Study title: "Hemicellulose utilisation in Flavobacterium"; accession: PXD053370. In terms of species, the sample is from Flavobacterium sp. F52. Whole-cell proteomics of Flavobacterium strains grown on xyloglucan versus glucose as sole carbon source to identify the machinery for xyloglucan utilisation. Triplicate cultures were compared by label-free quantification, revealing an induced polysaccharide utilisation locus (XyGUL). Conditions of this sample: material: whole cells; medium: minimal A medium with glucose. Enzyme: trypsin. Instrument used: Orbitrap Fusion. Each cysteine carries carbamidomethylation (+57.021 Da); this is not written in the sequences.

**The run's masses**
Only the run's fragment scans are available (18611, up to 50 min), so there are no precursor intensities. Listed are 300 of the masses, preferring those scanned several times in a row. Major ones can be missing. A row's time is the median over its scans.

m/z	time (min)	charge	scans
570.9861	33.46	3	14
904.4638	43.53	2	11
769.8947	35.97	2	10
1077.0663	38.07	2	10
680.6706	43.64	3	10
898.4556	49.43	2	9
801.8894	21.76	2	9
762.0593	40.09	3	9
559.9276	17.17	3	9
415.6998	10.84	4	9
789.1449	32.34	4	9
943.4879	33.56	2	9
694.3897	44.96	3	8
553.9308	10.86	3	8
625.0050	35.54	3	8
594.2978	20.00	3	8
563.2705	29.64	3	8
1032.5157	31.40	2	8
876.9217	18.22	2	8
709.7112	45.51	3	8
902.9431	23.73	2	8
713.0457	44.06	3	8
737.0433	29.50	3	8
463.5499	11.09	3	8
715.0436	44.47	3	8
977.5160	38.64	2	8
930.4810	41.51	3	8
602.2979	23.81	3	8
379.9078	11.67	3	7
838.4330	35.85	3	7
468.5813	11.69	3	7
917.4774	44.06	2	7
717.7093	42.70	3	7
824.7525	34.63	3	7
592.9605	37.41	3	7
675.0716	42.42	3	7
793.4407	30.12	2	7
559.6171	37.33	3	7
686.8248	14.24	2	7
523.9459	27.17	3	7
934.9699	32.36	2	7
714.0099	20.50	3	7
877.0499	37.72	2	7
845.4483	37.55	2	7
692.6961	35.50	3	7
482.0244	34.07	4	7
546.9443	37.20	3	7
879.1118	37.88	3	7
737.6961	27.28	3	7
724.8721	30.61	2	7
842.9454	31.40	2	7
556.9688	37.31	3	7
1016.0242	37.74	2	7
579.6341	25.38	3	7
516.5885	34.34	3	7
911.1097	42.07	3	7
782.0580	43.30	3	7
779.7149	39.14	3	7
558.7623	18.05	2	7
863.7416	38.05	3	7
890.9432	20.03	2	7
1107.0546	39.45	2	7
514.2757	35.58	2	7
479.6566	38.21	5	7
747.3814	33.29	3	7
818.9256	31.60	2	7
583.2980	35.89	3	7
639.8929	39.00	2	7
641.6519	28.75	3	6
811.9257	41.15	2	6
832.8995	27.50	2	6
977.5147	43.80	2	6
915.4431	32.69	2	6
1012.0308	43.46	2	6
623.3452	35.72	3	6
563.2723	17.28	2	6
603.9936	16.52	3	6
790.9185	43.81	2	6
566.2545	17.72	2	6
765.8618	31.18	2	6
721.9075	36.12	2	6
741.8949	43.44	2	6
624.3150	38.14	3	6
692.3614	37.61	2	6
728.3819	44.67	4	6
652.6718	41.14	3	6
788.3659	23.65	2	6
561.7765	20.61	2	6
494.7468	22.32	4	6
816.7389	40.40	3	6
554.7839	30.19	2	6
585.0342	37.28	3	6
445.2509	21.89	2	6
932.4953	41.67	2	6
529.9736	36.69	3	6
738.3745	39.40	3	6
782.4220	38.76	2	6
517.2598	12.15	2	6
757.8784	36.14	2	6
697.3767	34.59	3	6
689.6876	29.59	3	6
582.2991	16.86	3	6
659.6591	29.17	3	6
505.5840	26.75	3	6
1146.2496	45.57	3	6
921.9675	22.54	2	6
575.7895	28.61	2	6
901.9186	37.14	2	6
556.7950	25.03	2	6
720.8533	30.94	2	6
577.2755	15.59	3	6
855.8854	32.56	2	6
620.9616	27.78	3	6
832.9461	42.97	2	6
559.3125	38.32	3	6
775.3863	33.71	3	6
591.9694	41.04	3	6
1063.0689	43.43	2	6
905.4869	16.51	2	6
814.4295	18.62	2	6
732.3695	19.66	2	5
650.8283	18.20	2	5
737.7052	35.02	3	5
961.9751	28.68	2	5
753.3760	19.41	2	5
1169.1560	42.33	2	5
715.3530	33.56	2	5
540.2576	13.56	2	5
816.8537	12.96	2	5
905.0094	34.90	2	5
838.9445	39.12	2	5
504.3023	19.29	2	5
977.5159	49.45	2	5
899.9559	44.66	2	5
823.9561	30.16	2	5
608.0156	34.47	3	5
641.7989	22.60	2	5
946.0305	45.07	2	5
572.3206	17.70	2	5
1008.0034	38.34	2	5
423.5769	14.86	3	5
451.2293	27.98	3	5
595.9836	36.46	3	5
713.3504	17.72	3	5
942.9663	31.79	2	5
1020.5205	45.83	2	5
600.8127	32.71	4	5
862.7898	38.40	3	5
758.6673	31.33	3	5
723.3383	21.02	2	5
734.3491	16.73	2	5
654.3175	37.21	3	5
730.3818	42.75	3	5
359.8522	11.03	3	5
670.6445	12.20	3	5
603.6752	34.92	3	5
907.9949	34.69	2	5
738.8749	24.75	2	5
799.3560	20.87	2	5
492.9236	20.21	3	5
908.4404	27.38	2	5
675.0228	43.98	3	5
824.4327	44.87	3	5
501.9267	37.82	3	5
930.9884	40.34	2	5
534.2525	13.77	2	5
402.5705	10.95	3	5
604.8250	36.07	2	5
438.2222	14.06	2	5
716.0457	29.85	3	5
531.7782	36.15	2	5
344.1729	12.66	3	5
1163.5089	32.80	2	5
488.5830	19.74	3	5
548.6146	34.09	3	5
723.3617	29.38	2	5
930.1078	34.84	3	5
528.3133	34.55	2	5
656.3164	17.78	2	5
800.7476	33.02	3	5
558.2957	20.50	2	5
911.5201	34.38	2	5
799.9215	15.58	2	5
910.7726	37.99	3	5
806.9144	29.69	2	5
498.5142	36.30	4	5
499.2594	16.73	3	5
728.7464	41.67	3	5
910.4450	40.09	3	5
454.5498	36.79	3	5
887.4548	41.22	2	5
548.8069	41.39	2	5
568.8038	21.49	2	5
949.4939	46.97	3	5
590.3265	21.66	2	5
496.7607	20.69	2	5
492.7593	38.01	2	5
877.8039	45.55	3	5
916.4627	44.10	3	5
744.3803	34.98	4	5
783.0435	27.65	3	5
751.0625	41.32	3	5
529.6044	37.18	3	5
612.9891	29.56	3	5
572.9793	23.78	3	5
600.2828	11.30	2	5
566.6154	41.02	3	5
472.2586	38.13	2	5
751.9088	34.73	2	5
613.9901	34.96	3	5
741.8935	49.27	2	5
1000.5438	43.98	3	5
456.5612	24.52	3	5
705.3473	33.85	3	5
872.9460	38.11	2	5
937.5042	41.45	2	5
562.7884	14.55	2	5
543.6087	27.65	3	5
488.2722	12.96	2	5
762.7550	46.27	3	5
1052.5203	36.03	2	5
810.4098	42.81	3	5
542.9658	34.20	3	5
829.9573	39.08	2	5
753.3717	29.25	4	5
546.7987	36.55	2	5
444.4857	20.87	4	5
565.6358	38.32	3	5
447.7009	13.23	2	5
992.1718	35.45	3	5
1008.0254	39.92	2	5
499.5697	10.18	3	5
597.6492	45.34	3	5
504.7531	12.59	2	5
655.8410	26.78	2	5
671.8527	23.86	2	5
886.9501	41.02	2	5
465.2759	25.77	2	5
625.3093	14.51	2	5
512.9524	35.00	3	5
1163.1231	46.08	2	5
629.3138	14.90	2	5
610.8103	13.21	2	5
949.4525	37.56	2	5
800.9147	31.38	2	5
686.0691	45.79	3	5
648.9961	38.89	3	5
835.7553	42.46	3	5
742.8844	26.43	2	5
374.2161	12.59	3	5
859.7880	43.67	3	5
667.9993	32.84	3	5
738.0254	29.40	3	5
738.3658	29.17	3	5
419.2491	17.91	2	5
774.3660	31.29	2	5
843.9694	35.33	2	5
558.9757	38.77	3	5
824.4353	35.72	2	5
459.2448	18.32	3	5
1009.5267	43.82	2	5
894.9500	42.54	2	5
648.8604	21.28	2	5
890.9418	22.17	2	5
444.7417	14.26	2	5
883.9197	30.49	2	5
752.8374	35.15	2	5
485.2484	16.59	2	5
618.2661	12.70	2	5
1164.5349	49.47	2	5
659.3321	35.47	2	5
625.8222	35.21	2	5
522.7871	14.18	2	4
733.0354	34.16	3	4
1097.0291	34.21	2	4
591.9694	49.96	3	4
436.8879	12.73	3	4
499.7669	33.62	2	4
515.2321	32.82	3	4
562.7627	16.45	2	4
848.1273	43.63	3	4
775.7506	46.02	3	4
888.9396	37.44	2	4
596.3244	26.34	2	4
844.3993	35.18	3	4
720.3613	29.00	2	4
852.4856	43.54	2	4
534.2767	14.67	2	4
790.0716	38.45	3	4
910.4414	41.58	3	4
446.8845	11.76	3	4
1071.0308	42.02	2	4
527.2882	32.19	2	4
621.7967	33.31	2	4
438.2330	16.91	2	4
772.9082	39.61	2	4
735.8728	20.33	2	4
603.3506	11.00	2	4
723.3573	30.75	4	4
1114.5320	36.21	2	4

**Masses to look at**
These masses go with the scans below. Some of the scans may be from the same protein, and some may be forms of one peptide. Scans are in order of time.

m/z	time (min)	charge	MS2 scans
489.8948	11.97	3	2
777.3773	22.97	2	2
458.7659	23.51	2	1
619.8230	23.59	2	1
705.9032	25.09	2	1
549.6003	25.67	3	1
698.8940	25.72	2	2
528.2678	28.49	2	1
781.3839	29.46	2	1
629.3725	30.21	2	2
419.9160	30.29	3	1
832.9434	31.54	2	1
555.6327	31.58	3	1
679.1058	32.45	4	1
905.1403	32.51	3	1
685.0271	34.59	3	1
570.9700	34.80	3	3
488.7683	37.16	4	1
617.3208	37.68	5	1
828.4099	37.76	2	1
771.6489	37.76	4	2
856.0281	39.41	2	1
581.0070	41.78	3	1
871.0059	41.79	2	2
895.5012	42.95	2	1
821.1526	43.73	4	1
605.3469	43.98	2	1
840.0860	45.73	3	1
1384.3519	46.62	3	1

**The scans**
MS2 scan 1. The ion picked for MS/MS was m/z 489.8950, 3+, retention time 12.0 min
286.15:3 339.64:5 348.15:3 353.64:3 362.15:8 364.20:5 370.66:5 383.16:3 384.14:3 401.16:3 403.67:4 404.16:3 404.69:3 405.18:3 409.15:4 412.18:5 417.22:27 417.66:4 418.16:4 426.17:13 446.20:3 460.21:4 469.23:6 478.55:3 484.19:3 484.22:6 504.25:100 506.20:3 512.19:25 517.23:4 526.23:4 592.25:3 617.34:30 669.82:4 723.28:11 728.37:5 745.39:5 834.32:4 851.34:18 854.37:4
What it could be:
#1 MDHQPNQLSGGQR 0.99
Ion assignments: 504.25: y5; 617.34: y6; 417.22: y4; 512.19: b4; 851.34: b7; 426.17: b7++; 723.28: b6; 362.15: b6++; 484.22: precursor-NH3+++; 364.20: y7-H2O++; 728.37: y7-NH3; 745.39: y7; 834.32: b7-NH3; 526.23: b9++; 517.23: b9-H2O++; 417.66: b7-NH3++; 484.19: a4; 286.15: y2-NH3

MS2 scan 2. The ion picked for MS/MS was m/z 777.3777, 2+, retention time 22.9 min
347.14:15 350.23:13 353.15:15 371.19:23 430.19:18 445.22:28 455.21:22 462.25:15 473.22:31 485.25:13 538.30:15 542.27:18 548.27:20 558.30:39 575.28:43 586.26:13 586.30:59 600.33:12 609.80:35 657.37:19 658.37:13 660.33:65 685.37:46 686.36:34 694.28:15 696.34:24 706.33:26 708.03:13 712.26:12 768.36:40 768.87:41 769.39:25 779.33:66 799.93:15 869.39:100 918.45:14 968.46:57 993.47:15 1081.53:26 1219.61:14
What it could be:
#1 YATHLVYMTNANR 0.99
Ion assignments: 869.39: y7; 660.33: y11++; 586.30: b5; 968.46: y8; 685.37: b6; 575.28: y5; 768.87: precursor-NH3++; 768.36: precursor-H2O++; 558.30: a5; 609.80: y10++; 706.33: y6; 1081.53: y9; 455.21: b4-H2O; 657.37: a6; 347.14: internal MTN

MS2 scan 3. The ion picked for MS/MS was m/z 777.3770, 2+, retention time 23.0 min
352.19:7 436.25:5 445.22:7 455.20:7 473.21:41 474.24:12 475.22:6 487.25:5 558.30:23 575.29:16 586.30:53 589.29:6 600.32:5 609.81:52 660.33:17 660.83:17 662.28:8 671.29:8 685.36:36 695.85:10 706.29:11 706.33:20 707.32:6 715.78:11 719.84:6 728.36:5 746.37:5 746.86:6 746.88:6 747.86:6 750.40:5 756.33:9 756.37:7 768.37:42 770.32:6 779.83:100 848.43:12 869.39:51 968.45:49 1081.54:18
The same precursor as scan 2 and at about the same time. The peaks in common include scan 2's b6, y5, y6, y7, y8, y9, y10++ and y11++.
What it could be:
#1 YATHLVYMTNANR 0.99
Ion assignments: 586.30: b5; 609.81: y10++; 869.39: y7; 968.45: y8; 768.37: precursor-H2O++; 473.21: b4; 685.36: b6; 558.30: a5; 706.33: y6; 1081.54: y9; 660.83: y11++ M+1; 660.33: y11++; 575.29: y5; 848.43: b7; 474.24: y4; 695.85: y12++; 455.20: b4-H2O; 352.19: internal THL; 445.22: a4

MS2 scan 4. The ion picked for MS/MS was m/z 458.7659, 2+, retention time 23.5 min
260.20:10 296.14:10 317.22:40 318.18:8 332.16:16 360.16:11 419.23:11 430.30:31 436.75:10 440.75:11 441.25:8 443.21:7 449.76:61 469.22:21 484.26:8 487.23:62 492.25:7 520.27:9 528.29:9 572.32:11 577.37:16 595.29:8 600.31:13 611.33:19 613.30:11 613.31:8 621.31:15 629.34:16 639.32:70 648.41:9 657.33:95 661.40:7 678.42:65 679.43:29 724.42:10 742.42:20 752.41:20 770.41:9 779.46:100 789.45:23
What it could be:
#1 HTTFLGLK 0.99
Ion assignments: 779.46: y7; 657.33: b6; 639.32: b6-H2O; 678.42: y6; 487.23: b4; 449.76: precursor-H2O++; 317.22: y3; 430.30: y4; 469.22: b4-H2O; 742.42: a7; 752.41: b7-H2O; 629.34: a6; 577.37: y5; 600.31: b5; 419.23: internal TFLG; 572.32: a5; 260.20: y2; 770.41: b7; 318.18: internal FLG; 661.40: y6-NH3

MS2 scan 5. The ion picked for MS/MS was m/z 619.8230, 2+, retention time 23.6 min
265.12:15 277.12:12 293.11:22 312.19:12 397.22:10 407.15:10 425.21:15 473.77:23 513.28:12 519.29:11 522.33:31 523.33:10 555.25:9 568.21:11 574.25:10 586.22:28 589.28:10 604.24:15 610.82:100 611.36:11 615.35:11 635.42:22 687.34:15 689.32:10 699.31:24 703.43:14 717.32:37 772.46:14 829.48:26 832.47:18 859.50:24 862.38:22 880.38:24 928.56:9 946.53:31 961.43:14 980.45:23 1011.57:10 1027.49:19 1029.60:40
What it could be:
#1 EYSSHIYVLK 0.99
Ion assignments: 610.82: precursor-H2O++; 717.32: b6; 522.33: y4; 946.53: y8; 586.22: b5-H2O; 699.31: b6-H2O; 859.50: y7; 880.38: b7; 473.77: y8++; 635.42: y5; 293.11: b2; 862.38: b7-H2O; 425.21: internal SSHI; 604.24: b5; 265.12: a2; 772.46: y6; 961.43: b8-H2O; 513.28: internal HIYV; 689.32: a6

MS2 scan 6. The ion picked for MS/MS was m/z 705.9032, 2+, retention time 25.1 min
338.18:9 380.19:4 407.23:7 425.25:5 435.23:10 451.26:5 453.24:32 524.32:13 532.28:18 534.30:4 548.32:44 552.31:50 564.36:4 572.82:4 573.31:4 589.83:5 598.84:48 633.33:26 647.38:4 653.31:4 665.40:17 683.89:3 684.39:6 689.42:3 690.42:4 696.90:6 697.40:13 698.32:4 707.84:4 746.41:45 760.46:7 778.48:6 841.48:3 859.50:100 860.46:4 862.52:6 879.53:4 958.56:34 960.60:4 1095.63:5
What it could be:
#1 TITHVILTGGVGSR 0.99
Ion assignments: 859.50: y9; 552.31: b5; 598.84: y12++; 746.41: y8; 548.32: y11++; 958.56: y10; 453.24: b4; 633.33: y7; 532.28: y6; 665.40: b6; 697.40: precursor-NH3++; 524.32: a5; 435.23: b4-H2O; 338.18: internal THV; 778.48: b7; 696.90: precursor-H2O++; 589.83: y12-H2O++; 1095.63: y11; 425.25: a4; 451.26: internal ITHV; 647.38: b6-H2O; 879.53: b8; 534.30: b5-H2O; 841.48: y9-H2O

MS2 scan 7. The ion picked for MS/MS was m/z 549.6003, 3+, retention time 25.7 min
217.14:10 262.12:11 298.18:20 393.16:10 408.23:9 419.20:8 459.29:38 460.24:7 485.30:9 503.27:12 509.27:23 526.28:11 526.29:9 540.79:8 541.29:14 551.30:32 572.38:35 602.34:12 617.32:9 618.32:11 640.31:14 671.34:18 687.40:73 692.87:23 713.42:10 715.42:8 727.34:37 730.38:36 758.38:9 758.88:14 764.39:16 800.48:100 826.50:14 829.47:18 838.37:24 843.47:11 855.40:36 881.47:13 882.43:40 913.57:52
What it could be:
#1 MMNFIKPNPNPSEK 0.90
Ion assignments: 882.43: y8; 692.87: y12++; 671.34: y6; 758.88: y13++ M+1; 758.38: y13++; 460.24: y4
Another precursor seems to contribute: MIQSMTGFGK/2 at m/z 550.27, with 408.23: y4; 509.27: y5; 640.31: y6; 727.34: y7; 855.40: y8

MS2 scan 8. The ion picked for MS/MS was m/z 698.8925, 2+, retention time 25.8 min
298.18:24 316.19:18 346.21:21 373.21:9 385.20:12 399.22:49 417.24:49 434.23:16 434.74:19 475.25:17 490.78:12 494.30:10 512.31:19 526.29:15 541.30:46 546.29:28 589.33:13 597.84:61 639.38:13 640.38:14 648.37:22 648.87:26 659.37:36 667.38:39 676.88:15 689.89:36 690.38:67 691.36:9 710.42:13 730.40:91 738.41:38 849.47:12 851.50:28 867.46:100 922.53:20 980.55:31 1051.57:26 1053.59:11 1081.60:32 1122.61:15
What it could be:
#1 TTLTLHAIAEAQK 0.99
Ion assignments: 867.46: y8; 730.40: y7; 690.38: precursor-NH3++; 597.84: y11++; 399.22: b4-H2O; 417.24: b4; 541.30: y10++; 667.38: b6; 738.41: b7; 689.89: precursor-H2O++; 659.37: y6; 1081.60: y10; 980.55: y9; 851.50: b8; 546.29: y5; 1051.57: b10; 648.87: y12++ M+1; 298.18: b3-H2O; 648.37: y12++; 346.21: y3; 922.53: b9; 512.31: b5-H2O; 316.19: b3; 475.25: y4; 434.23: y8++; 526.29: b10++; 1122.61: b11; 639.38: a6; 589.33: y11-NH3++; 710.42: a7; 490.78: y9++; 385.20: internal AIAE

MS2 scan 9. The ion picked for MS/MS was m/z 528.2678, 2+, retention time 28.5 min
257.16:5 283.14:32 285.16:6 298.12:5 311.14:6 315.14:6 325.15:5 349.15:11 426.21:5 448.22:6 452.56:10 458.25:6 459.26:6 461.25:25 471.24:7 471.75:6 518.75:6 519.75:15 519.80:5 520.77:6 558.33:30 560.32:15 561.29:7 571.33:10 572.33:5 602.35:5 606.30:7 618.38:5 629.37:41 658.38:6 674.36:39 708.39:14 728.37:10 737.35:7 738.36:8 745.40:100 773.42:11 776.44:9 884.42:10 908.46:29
What it could be:
#1 FYANVWQK 0.99
Ion assignments: 745.40: y6; 674.36: y5; 283.14: a2; 908.46: y7; 461.25: y3; 560.32: y4; 728.37: y6-NH3; 311.14: b2; 315.14: internal WQ; 448.22: internal YANV; 257.16: y2-H2O
Another precursor seems to contribute: NSFHIWPR/2 at m/z 528.77, with 349.15: b3; 458.25: y3; 571.33: y4; 708.39: y5

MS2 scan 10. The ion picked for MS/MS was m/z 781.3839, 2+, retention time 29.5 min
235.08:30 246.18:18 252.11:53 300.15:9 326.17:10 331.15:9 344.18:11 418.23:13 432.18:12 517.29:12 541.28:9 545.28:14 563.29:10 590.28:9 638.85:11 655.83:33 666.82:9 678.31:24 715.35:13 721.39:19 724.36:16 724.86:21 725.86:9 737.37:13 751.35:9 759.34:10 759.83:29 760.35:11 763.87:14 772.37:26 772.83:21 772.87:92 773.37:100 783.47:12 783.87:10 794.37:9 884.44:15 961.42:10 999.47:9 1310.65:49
What it could be:
#1 NHPTIDYGFVGDVK 0.99
Ion assignments: 773.37: precursor-NH3++ M+1; 772.87: precursor-NH3++; 252.11: b2; 1310.65: y12; 655.83: y12++; 235.08: b2-NH3; 772.37: precursor-H2O++; 678.31: b6; 724.86: y13++ M+1; 721.39: y7; 246.18: y2; 724.36: y13++; 884.44: y8; 545.28: b5-H2O; 418.23: y4; 715.35: y13-H2O++; 517.29: y5; 344.18: y3-NH3; 563.29: b5; 590.28: internal PTIDY; 999.47: y9; 331.15: b3-H2O

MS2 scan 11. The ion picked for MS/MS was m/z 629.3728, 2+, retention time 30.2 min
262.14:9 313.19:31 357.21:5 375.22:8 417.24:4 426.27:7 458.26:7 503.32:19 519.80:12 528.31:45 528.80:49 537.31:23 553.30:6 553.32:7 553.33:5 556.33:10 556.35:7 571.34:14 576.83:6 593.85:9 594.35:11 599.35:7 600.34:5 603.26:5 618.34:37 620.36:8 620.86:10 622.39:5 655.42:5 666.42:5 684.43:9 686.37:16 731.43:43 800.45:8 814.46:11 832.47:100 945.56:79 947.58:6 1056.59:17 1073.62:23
What it could be:
#1 ALQLTLDKLDK 0.99
Ion assignments: 832.47: y7; 945.56: y8; 528.80: y9-NH3++; 528.31: y9-H2O++; 731.43: y6; 618.34: y5; 313.19: b3; 1073.62: y9; 537.31: y9++; 503.32: y4; 1056.59: y9-NH3; 594.35: y10++ M+1; 814.46: y7-H2O; 620.86: precursor-NH3++; 593.85: y10++; 262.14: y2; 375.22: y3; 620.36: precursor-H2O++; 426.27: b4; 458.26: internal TLDK; 357.21: y3-H2O; 622.39: b6-H2O

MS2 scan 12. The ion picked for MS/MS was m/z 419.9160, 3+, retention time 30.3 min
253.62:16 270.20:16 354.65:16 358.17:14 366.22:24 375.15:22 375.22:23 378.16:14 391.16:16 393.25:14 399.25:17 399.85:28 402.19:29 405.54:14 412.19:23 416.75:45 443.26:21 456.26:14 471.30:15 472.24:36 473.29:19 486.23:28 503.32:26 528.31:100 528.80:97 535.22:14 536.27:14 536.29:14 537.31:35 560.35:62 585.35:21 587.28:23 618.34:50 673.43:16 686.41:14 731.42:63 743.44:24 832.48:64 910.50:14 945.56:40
Same neutral mass as scan 11, at another charge and at about the same time. Recurring here: scan 11's y3, y4, y5, y6, y7, y8 and y9++.
What it could be:
#1 ALQLTLDKLDK 0.99
Ion assignments: 528.31: y9-H2O++; 528.80: y9-NH3++; 832.48: y7; 731.42: y6; 618.34: y5; 416.75: y7++; 945.56: y8; 472.24: internal DKLD; 537.31: y9++; 503.32: y4; 366.22: y6++; 375.22: y3; 585.35: y10-NH3++; 473.29: y8++

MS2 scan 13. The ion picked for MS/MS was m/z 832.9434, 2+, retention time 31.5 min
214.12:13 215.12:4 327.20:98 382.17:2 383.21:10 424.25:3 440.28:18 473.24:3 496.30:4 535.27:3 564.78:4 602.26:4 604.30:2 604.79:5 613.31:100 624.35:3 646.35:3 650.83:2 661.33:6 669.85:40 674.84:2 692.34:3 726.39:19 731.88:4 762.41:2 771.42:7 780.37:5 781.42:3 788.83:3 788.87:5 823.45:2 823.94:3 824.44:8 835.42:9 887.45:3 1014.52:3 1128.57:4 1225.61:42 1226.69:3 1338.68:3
What it could be:
#1 NVILPNQDFQIAHR 0.99
Ion assignments: 613.31: y10++; 327.20: b3; 1225.61: y10; 669.85: y11++; 726.39: y12++; 440.28: b4; 383.21: y3; 824.44: precursor-NH3++; 771.42: y6; 661.33: y11-NH3++; 604.79: y10-NH3++; 496.30: y4; 564.78: y9++; 1128.57: y9; 624.35: y5; 1014.52: y8; 1338.68: y11; 823.94: precursor-H2O++; 604.30: y10-H2O++; 762.41: b7-NH3

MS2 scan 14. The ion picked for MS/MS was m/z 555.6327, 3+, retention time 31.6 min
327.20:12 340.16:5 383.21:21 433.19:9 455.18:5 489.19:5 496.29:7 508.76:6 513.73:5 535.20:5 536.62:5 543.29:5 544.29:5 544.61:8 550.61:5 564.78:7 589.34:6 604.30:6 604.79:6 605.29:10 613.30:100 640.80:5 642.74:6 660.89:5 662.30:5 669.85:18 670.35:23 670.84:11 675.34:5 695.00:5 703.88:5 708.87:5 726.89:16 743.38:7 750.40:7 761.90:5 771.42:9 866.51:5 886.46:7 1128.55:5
Same neutral mass as scan 13, in a different charge state and at about the same time. Recurring here: that scan's b3, y3, y4, y6, y9, y9++, y10++ and y11++.
What it could be:
#1 NVILPNQDFQIAHR 0.99
Ion assignments: 613.30: y10++; 670.35: y11++ M+1; 383.21: y3; 669.85: y11++; 327.20: b3; 771.42: y6; 496.29: y4; 886.46: y7; 564.78: y9++; 604.30: y10-H2O++; 604.79: y10-NH3++; 1128.55: y9; 340.16: internal PNQ

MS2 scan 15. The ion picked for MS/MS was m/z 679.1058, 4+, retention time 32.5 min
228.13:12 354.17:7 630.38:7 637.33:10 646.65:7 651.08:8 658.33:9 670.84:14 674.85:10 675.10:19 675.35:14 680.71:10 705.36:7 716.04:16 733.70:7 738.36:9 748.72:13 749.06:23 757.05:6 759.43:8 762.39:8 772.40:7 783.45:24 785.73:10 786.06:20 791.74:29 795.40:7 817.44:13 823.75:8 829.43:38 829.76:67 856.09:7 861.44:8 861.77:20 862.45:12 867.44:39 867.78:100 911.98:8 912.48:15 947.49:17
What it could be:
#1 INIEVNHATLAQHTFQHELEVAAK 0.90
Ion assignments: 867.78: y23+++ M+1; 829.76: y22+++ M+1; 867.44: y23+++; 829.43: y22+++; 791.74: y21+++; 749.06: y20+++ M+1; 675.10: precursor-NH3++++ M+1; 947.49: y17++; 912.48: y16++ M+1; 675.35: precursor-NH3++++ M+2; 748.72: y20+++; 228.13: b2; 674.85: precursor-NH3++++; 759.43: y7; 911.98: y16++; 861.44: y15++; 630.38: y6; 705.36: y12++

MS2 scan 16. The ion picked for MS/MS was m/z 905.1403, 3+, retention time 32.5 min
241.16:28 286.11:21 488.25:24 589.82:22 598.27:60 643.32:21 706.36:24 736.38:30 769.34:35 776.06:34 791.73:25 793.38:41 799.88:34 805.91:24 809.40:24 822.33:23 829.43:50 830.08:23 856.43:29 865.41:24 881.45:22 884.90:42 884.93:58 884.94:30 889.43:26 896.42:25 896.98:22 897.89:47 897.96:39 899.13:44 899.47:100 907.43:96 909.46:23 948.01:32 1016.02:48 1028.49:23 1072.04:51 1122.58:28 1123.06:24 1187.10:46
What it could be:
#1 INIEVNHATLAQHTFQHELEVAAK 0.60
Ion assignments: 899.47: precursor-NH3+++; 829.43: y22+++; 1016.02: y18++; 1187.10: y21++; 899.13: precursor-H2O+++; 1122.58: y20++; 791.73: y21+++; 488.25: b9-NH3++; 909.46: b16++

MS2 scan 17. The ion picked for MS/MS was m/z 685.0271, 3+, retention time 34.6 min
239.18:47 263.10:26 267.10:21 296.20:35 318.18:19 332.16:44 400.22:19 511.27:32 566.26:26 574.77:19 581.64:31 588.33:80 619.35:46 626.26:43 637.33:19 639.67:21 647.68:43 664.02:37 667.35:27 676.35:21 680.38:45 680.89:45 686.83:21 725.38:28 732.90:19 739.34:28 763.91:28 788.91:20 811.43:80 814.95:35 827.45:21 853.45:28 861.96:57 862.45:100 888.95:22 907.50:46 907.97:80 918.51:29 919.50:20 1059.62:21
What it could be: no reliable match

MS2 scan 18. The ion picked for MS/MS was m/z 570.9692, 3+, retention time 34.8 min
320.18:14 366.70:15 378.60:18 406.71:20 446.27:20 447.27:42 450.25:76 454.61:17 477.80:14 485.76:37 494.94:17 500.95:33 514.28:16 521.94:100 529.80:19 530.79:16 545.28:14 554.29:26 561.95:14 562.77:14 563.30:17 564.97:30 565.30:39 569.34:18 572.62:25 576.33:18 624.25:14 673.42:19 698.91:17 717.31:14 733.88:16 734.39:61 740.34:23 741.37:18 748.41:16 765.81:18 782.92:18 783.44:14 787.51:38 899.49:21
What it could be:
#1 FPM(+15.99)VLHAPENIGLTR 0.90
Ion assignments: 521.94: y14+++; 450.25: y8++; 565.30: precursor-NH3+++; 485.76: y9++; 564.97: precursor-H2O+++; 554.29: y10++; 899.49: y8; 446.27: y4; 406.71: b7++; 741.37: b6; 733.88: y13++; 748.41: b7-CH4SO; 545.28: y10-H2O++

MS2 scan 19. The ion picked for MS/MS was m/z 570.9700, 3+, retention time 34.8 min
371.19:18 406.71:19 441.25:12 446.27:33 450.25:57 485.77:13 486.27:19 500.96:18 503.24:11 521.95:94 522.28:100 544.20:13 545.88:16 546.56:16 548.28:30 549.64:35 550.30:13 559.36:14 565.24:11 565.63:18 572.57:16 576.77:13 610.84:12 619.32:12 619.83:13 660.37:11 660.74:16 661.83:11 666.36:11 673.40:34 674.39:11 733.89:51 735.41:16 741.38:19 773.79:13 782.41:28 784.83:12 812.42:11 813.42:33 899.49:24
Same precursor as scan 18 and at about the same time. Shared peaks include that scan's b6, b7++, y4, y8, y8++, y9++, y13++ and y14+++.
What it could be:
#1 FPM(+15.99)VLHAPENIGLTR 0.99
Ion assignments: 522.28: y14+++ M+1; 521.95: y14+++; 450.25: y8++; 733.89: y13++; 549.64: precursor-CH4SO+++; 673.40: y6; 446.27: y4; 782.41: y14++; 899.49: y8; 741.38: b6; 406.71: b7++; 371.19: b6++; 559.36: y5; 485.77: y9++; 576.77: b10++; 441.25: y8-H2O++; 610.84: y11++; 660.37: y12++; 661.83: b12++; 812.42: b7

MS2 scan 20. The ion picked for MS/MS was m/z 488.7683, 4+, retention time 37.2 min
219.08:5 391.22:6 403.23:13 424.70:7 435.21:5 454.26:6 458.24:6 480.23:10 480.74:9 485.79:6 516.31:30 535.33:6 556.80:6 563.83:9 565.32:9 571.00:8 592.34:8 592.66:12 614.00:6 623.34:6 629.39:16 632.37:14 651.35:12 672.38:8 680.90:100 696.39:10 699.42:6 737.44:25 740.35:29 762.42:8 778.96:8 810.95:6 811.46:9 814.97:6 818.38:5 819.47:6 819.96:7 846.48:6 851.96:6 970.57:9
What it could be:
#1 IMSM(+15.99)LPHRPPFLLIDR 0.80
#2 IM(+15.99)SMLPHRPPFLLIDR 0.15
Localization is not certain.
Ion assignments (top candidate): 680.90: y11++; 516.31: y4; 737.44: y12++; 629.39: y5; 632.37: y10++; 403.23: y3; 811.46: y13++ M+1; 970.57: y8; 563.83: y9++; 672.38: y11-NH3++; 778.96: y13-CH4SO++; 810.95: y13++; 454.26: y11+++; 485.79: y8++; 391.22: internal PHR; 219.08: internal MS

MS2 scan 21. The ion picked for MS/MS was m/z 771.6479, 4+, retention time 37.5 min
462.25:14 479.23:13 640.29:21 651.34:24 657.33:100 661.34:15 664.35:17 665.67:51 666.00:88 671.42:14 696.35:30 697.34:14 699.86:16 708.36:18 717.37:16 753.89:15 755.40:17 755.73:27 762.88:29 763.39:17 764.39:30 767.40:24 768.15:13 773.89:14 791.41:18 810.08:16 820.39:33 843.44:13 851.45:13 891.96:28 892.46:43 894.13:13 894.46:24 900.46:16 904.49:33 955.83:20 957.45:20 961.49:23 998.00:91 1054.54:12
What it could be:
#1 AFGKEEISVKPN(+0.98)GVLDNLTLHYPNEAAR 0.90
Ion assignments: 657.33: y6; 998.00: y18++; 666.00: y18+++ M+1; 665.67: y18+++; 892.46: y16++ M+1; 820.39: y7; 891.96: y16++; 755.73: b21+++ M+1; 894.46: y24+++ M+1; 767.40: precursor-NH3++++; 651.34: b12++; 961.49: b9; 955.83: y26+++; 957.45: y8; 708.36: y19+++; 755.40: b21+++; 699.86: y12++; 900.46: b17++; 753.89: y27++++; 894.13: y24+++; 479.23: y8++; 843.44: b16++

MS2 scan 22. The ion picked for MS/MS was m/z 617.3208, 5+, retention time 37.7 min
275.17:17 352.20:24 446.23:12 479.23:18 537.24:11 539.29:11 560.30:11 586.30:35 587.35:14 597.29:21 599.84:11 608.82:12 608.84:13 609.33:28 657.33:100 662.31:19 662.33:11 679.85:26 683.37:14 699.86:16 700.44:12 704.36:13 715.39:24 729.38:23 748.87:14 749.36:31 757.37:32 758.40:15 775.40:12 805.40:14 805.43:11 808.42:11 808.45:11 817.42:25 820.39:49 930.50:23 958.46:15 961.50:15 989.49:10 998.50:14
Compared with scan 21, this peptide measures about 0.99 Da lighter. The peaks in common include scan 21's b9, y6, y7, y8++ and y12++.
What it could be:
#1 AFGKEEISVKPNGVLDNLTLHYPNEAAR 0.90
Ion assignments: 657.33: y6; 820.39: y7; 586.30: y10++; 757.37: y13++; 352.20: internal TLH; 662.31: b6; 479.23: y8++; 699.86: y12++; 961.50: b9; 998.50: b19-NH3++; 748.87: y13-NH3++; 805.40: y14-NH3++; 775.40: b7; 446.23: y4

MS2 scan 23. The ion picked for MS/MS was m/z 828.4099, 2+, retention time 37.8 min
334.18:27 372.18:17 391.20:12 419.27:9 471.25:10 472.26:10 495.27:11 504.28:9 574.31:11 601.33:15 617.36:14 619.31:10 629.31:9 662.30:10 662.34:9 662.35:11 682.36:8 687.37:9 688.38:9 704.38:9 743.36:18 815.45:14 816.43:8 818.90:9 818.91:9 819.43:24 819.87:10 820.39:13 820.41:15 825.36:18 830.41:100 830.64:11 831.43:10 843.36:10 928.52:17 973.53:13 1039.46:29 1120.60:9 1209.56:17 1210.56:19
What it could be:
#1 IGYLGIDVYEQEEK 0.99
Ion assignments: 1039.46: y8; 334.18: b3; 1210.56: y10 M+1; 743.36: y12++; 825.36: y6; 1209.56: y10; 617.36: b6; 662.30: y5; 504.28: b5

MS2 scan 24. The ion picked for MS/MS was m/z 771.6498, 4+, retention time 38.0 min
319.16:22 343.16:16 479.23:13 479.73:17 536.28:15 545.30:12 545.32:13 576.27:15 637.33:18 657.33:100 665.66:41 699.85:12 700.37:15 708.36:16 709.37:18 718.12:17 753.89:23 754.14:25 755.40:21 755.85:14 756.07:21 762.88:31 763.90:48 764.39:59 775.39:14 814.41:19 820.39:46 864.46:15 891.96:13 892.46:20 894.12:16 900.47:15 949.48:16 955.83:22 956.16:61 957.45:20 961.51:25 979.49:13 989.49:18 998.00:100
Same precursor as scan 21 and at about the same time. Recurring here: scan 21's y12++, y16++, y18++, y18+++, y19+++, y24+++, y26+++ and y27++++.
What it could be:
#1 AFGKEEISVKPN(+0.98)GVLDNLTLHYPNEAAR 0.65
#2 AFGKEEISVKPNGVLDN(+0.98)LTLHYPNEAAR 0.10
Localization is not certain.
Ion assignments (top candidate): 657.33: y6; 998.00: y18++; 956.16: y26+++ M+1; 820.39: y7; 665.66: y18+++; 754.14: y27++++ M+1; 961.51: b9; 753.89: y27++++; 955.83: y26+++; 755.40: b21+++; 892.46: y16++ M+1; 957.45: y8; 989.49: y18-NH3++; 708.36: y19+++; 949.48: y17++; 894.12: y24+++; 900.47: b17++; 775.39: b7; 479.23: y8++; 891.96: y16++; 699.85: y12++; 545.30: b10++

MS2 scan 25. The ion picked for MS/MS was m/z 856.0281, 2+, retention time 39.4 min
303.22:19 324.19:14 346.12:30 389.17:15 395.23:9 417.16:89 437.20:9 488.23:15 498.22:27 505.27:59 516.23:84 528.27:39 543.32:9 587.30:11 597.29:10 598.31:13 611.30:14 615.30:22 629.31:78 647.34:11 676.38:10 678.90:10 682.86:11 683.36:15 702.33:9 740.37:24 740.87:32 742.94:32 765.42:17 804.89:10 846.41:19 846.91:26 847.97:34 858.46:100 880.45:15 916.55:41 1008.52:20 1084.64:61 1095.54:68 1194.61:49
What it could be:
#1 LLKPTGTLIVAVPNFK 0.60
Ion assignments: 1084.64: y10-NH3; 505.27: y4; 742.94: y14++; 678.90: y13++

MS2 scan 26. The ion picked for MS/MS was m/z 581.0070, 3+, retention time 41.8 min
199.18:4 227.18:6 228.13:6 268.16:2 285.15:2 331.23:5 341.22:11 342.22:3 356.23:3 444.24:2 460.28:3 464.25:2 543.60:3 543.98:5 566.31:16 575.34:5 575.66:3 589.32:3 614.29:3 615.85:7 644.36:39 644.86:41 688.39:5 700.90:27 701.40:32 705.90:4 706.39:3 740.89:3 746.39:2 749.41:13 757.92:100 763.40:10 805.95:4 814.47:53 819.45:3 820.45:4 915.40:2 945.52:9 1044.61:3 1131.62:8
What it could be:
#1 ILNLGVSVEKVEEALK 0.99
Ion assignments: 757.92: y14++; 814.47: y15++; 644.86: y12++ M+1; 644.36: y12++; 701.40: y13++ M+1; 700.90: y13++; 566.31: y10++; 749.41: y14-NH3++; 341.22: b3; 945.52: y8; 1131.62: y10; 615.85: y11++; 228.13: internal LN; 227.18: b2; 688.39: y6; 331.23: y3; 575.34: precursor-NH3+++; 805.95: y15-NH3++; 199.18: a2; 589.32: y5; 460.28: y4; 285.15: internal NLG; 444.24: internal SVEK

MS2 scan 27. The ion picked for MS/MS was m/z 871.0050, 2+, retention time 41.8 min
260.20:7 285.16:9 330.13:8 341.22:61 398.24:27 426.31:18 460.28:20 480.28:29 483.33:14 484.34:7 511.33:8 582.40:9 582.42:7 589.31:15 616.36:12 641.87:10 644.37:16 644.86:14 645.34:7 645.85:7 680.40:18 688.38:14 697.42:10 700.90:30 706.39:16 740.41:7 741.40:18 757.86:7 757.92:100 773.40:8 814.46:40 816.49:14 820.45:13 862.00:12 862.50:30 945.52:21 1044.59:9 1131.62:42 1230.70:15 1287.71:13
The same neutral mass as scan 26, in a different charge state and at about the same time. Shared peaks include that scan's y5, y6, y8, y10, y12++, y13++, y14++ and y15++.
What it could be:
#1 ILNLGVSVEKVEEALK 0.99
Ion assignments: 757.92: y14++; 341.22: b3; 1131.62: y10; 814.46: y15++; 862.50: precursor-NH3++; 700.90: y13++; 398.24: internal LNLG; 945.52: y8; 460.28: y4; 741.40: b14++; 680.40: b7-NH3; 644.37: y12++; 1230.70: y11; 589.31: y5; 688.38: y6; 816.49: y7; 483.33: a5; 1287.71: y12; 862.00: precursor-H2O++; 697.42: b7; 1044.59: y9; 330.13: internal EEA; 511.33: b5; 260.20: y2

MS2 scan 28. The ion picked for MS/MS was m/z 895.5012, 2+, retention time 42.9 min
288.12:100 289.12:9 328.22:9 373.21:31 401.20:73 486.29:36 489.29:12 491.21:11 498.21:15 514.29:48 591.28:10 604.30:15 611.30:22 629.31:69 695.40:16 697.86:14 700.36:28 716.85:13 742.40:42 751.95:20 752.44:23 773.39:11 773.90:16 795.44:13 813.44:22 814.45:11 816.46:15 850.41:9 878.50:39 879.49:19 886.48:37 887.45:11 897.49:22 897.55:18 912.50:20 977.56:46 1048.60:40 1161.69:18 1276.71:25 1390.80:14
What it could be:
#1 TGEILDLAVEFDIVKK 0.99
Ion assignments: 288.12: b3; 401.20: b4; 629.31: b6; 514.29: b5; 977.56: y8; 742.40: b7; 1048.60: y9; 878.50: y7; 486.29: a5; 373.21: a4; 1276.71: y11; 752.44: y13++ M+1; 813.44: b8; 611.30: b6-H2O; 751.95: y13++; 912.50: b9; 1161.69: y10; 695.40: y12++; 816.46: y14++; 489.29: y8++; 491.21: internal VEFD

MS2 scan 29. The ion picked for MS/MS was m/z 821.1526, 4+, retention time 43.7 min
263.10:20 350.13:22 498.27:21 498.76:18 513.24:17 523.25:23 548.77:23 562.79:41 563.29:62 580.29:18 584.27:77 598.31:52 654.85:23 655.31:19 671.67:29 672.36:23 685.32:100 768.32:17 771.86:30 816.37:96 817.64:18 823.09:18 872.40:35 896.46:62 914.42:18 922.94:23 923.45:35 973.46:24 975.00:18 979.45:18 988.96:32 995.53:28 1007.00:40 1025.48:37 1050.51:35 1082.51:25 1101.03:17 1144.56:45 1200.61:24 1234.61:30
What it could be: not identified

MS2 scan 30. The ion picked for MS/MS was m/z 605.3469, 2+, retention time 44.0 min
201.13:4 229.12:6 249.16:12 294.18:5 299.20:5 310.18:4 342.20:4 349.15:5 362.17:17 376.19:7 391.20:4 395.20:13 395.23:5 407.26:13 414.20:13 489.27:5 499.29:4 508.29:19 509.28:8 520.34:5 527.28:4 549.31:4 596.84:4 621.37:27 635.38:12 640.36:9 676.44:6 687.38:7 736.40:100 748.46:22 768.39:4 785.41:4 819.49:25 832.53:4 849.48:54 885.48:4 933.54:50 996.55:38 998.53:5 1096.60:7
What it could be:
#1 LYNALDLLFK 0.99
Ion assignments: 933.54: y8; 819.49: y7; 748.46: y6; 414.20: internal NALD; 407.26: y3; 249.16: a2; 635.38: y5; 1096.60: y9; 520.34: y4; 349.15: internal YNA; 294.18: y2; 489.27: internal DLLF; 785.41: b7-H2O; 391.20: b3; 596.84: precursor-NH3++; 342.20: internal LDL

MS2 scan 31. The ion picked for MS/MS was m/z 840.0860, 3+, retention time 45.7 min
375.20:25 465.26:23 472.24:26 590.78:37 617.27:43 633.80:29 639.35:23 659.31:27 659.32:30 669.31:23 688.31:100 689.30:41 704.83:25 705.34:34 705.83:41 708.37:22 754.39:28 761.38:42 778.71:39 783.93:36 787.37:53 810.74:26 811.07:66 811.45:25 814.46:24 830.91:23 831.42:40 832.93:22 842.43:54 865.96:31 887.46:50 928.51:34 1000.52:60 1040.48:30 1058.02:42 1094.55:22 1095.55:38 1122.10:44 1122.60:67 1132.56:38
What it could be: no peptide assigned

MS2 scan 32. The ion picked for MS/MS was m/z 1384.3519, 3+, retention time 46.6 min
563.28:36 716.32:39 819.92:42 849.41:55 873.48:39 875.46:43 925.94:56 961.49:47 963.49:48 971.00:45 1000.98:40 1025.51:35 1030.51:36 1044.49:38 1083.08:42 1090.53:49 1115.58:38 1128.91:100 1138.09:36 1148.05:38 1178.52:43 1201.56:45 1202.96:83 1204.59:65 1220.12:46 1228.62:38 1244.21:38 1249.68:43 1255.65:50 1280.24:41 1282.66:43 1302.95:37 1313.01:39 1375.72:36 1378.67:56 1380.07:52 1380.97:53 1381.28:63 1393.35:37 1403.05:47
What it could be: unknown

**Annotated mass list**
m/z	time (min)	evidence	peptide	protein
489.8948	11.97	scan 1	MDHQPNQLSGGQR	ABC transporter-like protein (A0A444W419)
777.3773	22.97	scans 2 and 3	YATHLVYMTNANR	kup
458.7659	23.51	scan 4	HTTFLGLK	algA
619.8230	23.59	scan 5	EYSSHIYVLK	Ubiquinone biosynthesis O-methyltransferase (A0AAC9GHW6)
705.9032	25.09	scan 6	TITHVILTGGVGSR	algA
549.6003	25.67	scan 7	MMNFIKPNPNPSEK	-
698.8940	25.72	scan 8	TTLTLHAIAEAQK	recA
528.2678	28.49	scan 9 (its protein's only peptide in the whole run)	FYANVWQK	Glutamine cyclotransferase (A0AAC9GKE6) (rests on one peptide)
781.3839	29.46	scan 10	NHPTIDYGFVGDVK	argB
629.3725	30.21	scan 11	ALQLTLDKLDK	recA
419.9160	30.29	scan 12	ALQLTLDKLDK	recA
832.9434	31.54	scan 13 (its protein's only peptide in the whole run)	NVILPNQDFQIAHR	FAD dependent oxidoreductase (A0A444W0A7) (rests on one peptide)
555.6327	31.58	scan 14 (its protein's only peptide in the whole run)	NVILPNQDFQIAHR	FAD dependent oxidoreductase (A0A444W0A7) (rests on one peptide)
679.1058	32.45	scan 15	INIEVNHATLAQHTFQHELEVAAK	xylA
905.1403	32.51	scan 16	INIEVNHATLAQHTFQHELEVAAK (uncertain)	xylA, if the peptide is right
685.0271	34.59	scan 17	unknown	-
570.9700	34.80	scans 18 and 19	FPM(+15.99)VLHAPENIGLTR	kup
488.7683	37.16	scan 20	IMSM(+15.99)LPHRPPFLLIDR (site uncertain)	lpxC
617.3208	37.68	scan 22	AFGKEEISVKPNGVLDNLTLHYPNEAAR	lpxC
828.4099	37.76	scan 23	IGYLGIDVYEQEEK	D-isomer specific 2-hydroxyacid dehydrogenase (A0A444W0Z3)
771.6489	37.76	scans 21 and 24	AFGKEEISVKPN(+0.98)GVLDNLTLHYPNEAAR	lpxC
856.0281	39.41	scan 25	LLKPTGTLIVAVPNFK (uncertain)	-
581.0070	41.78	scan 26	ILNLGVSVEKVEEALK	Aldo/keto reductase (A0A444VTR6)
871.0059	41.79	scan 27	ILNLGVSVEKVEEALK	Aldo/keto reductase (A0A444VTR6)
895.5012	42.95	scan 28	TGEILDLAVEFDIVKK	recA
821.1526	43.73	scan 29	unknown	-
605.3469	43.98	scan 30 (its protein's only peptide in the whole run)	LYNALDLLFK	Uncharacterized protein (A0AAC9D0F0) (rests on one peptide)
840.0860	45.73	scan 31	unknown	-
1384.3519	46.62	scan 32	unknown	-

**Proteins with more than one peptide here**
- Scans 2, 3, 18 and 19: 2 peptides of Probable potassium transport system protein Kup (kup, A0A444W5D2, Flavobacterium anhuiense). These scans cover residues 477-489 and 640-654 of its 657 residues.
- Scans 4 and 6: 2 peptides of Alginate biosynthesis protein AlgA (algA, A0AAC9D1Y0, Flavobacterium anhuiense). These scans cover residues 6-19 and 290-297 of its 335 residues.
- Scans 8, 11, 12 and 28: 3 peptides of Protein RecA (recA, A0A444W2D8, Flavobacterium anhuiense). These scans cover residues 11-21, 75-87 and 273-288 of its 335 residues.
- Scans 20, 21 and 22: 2 peptides of Multifunctional fusion protein (lpxC, A0AAC9D2R4, Flavobacterium anhuiense). These scans cover residues 235-262 and 328-343 of its 465 residues. Scan 24 may belong here too.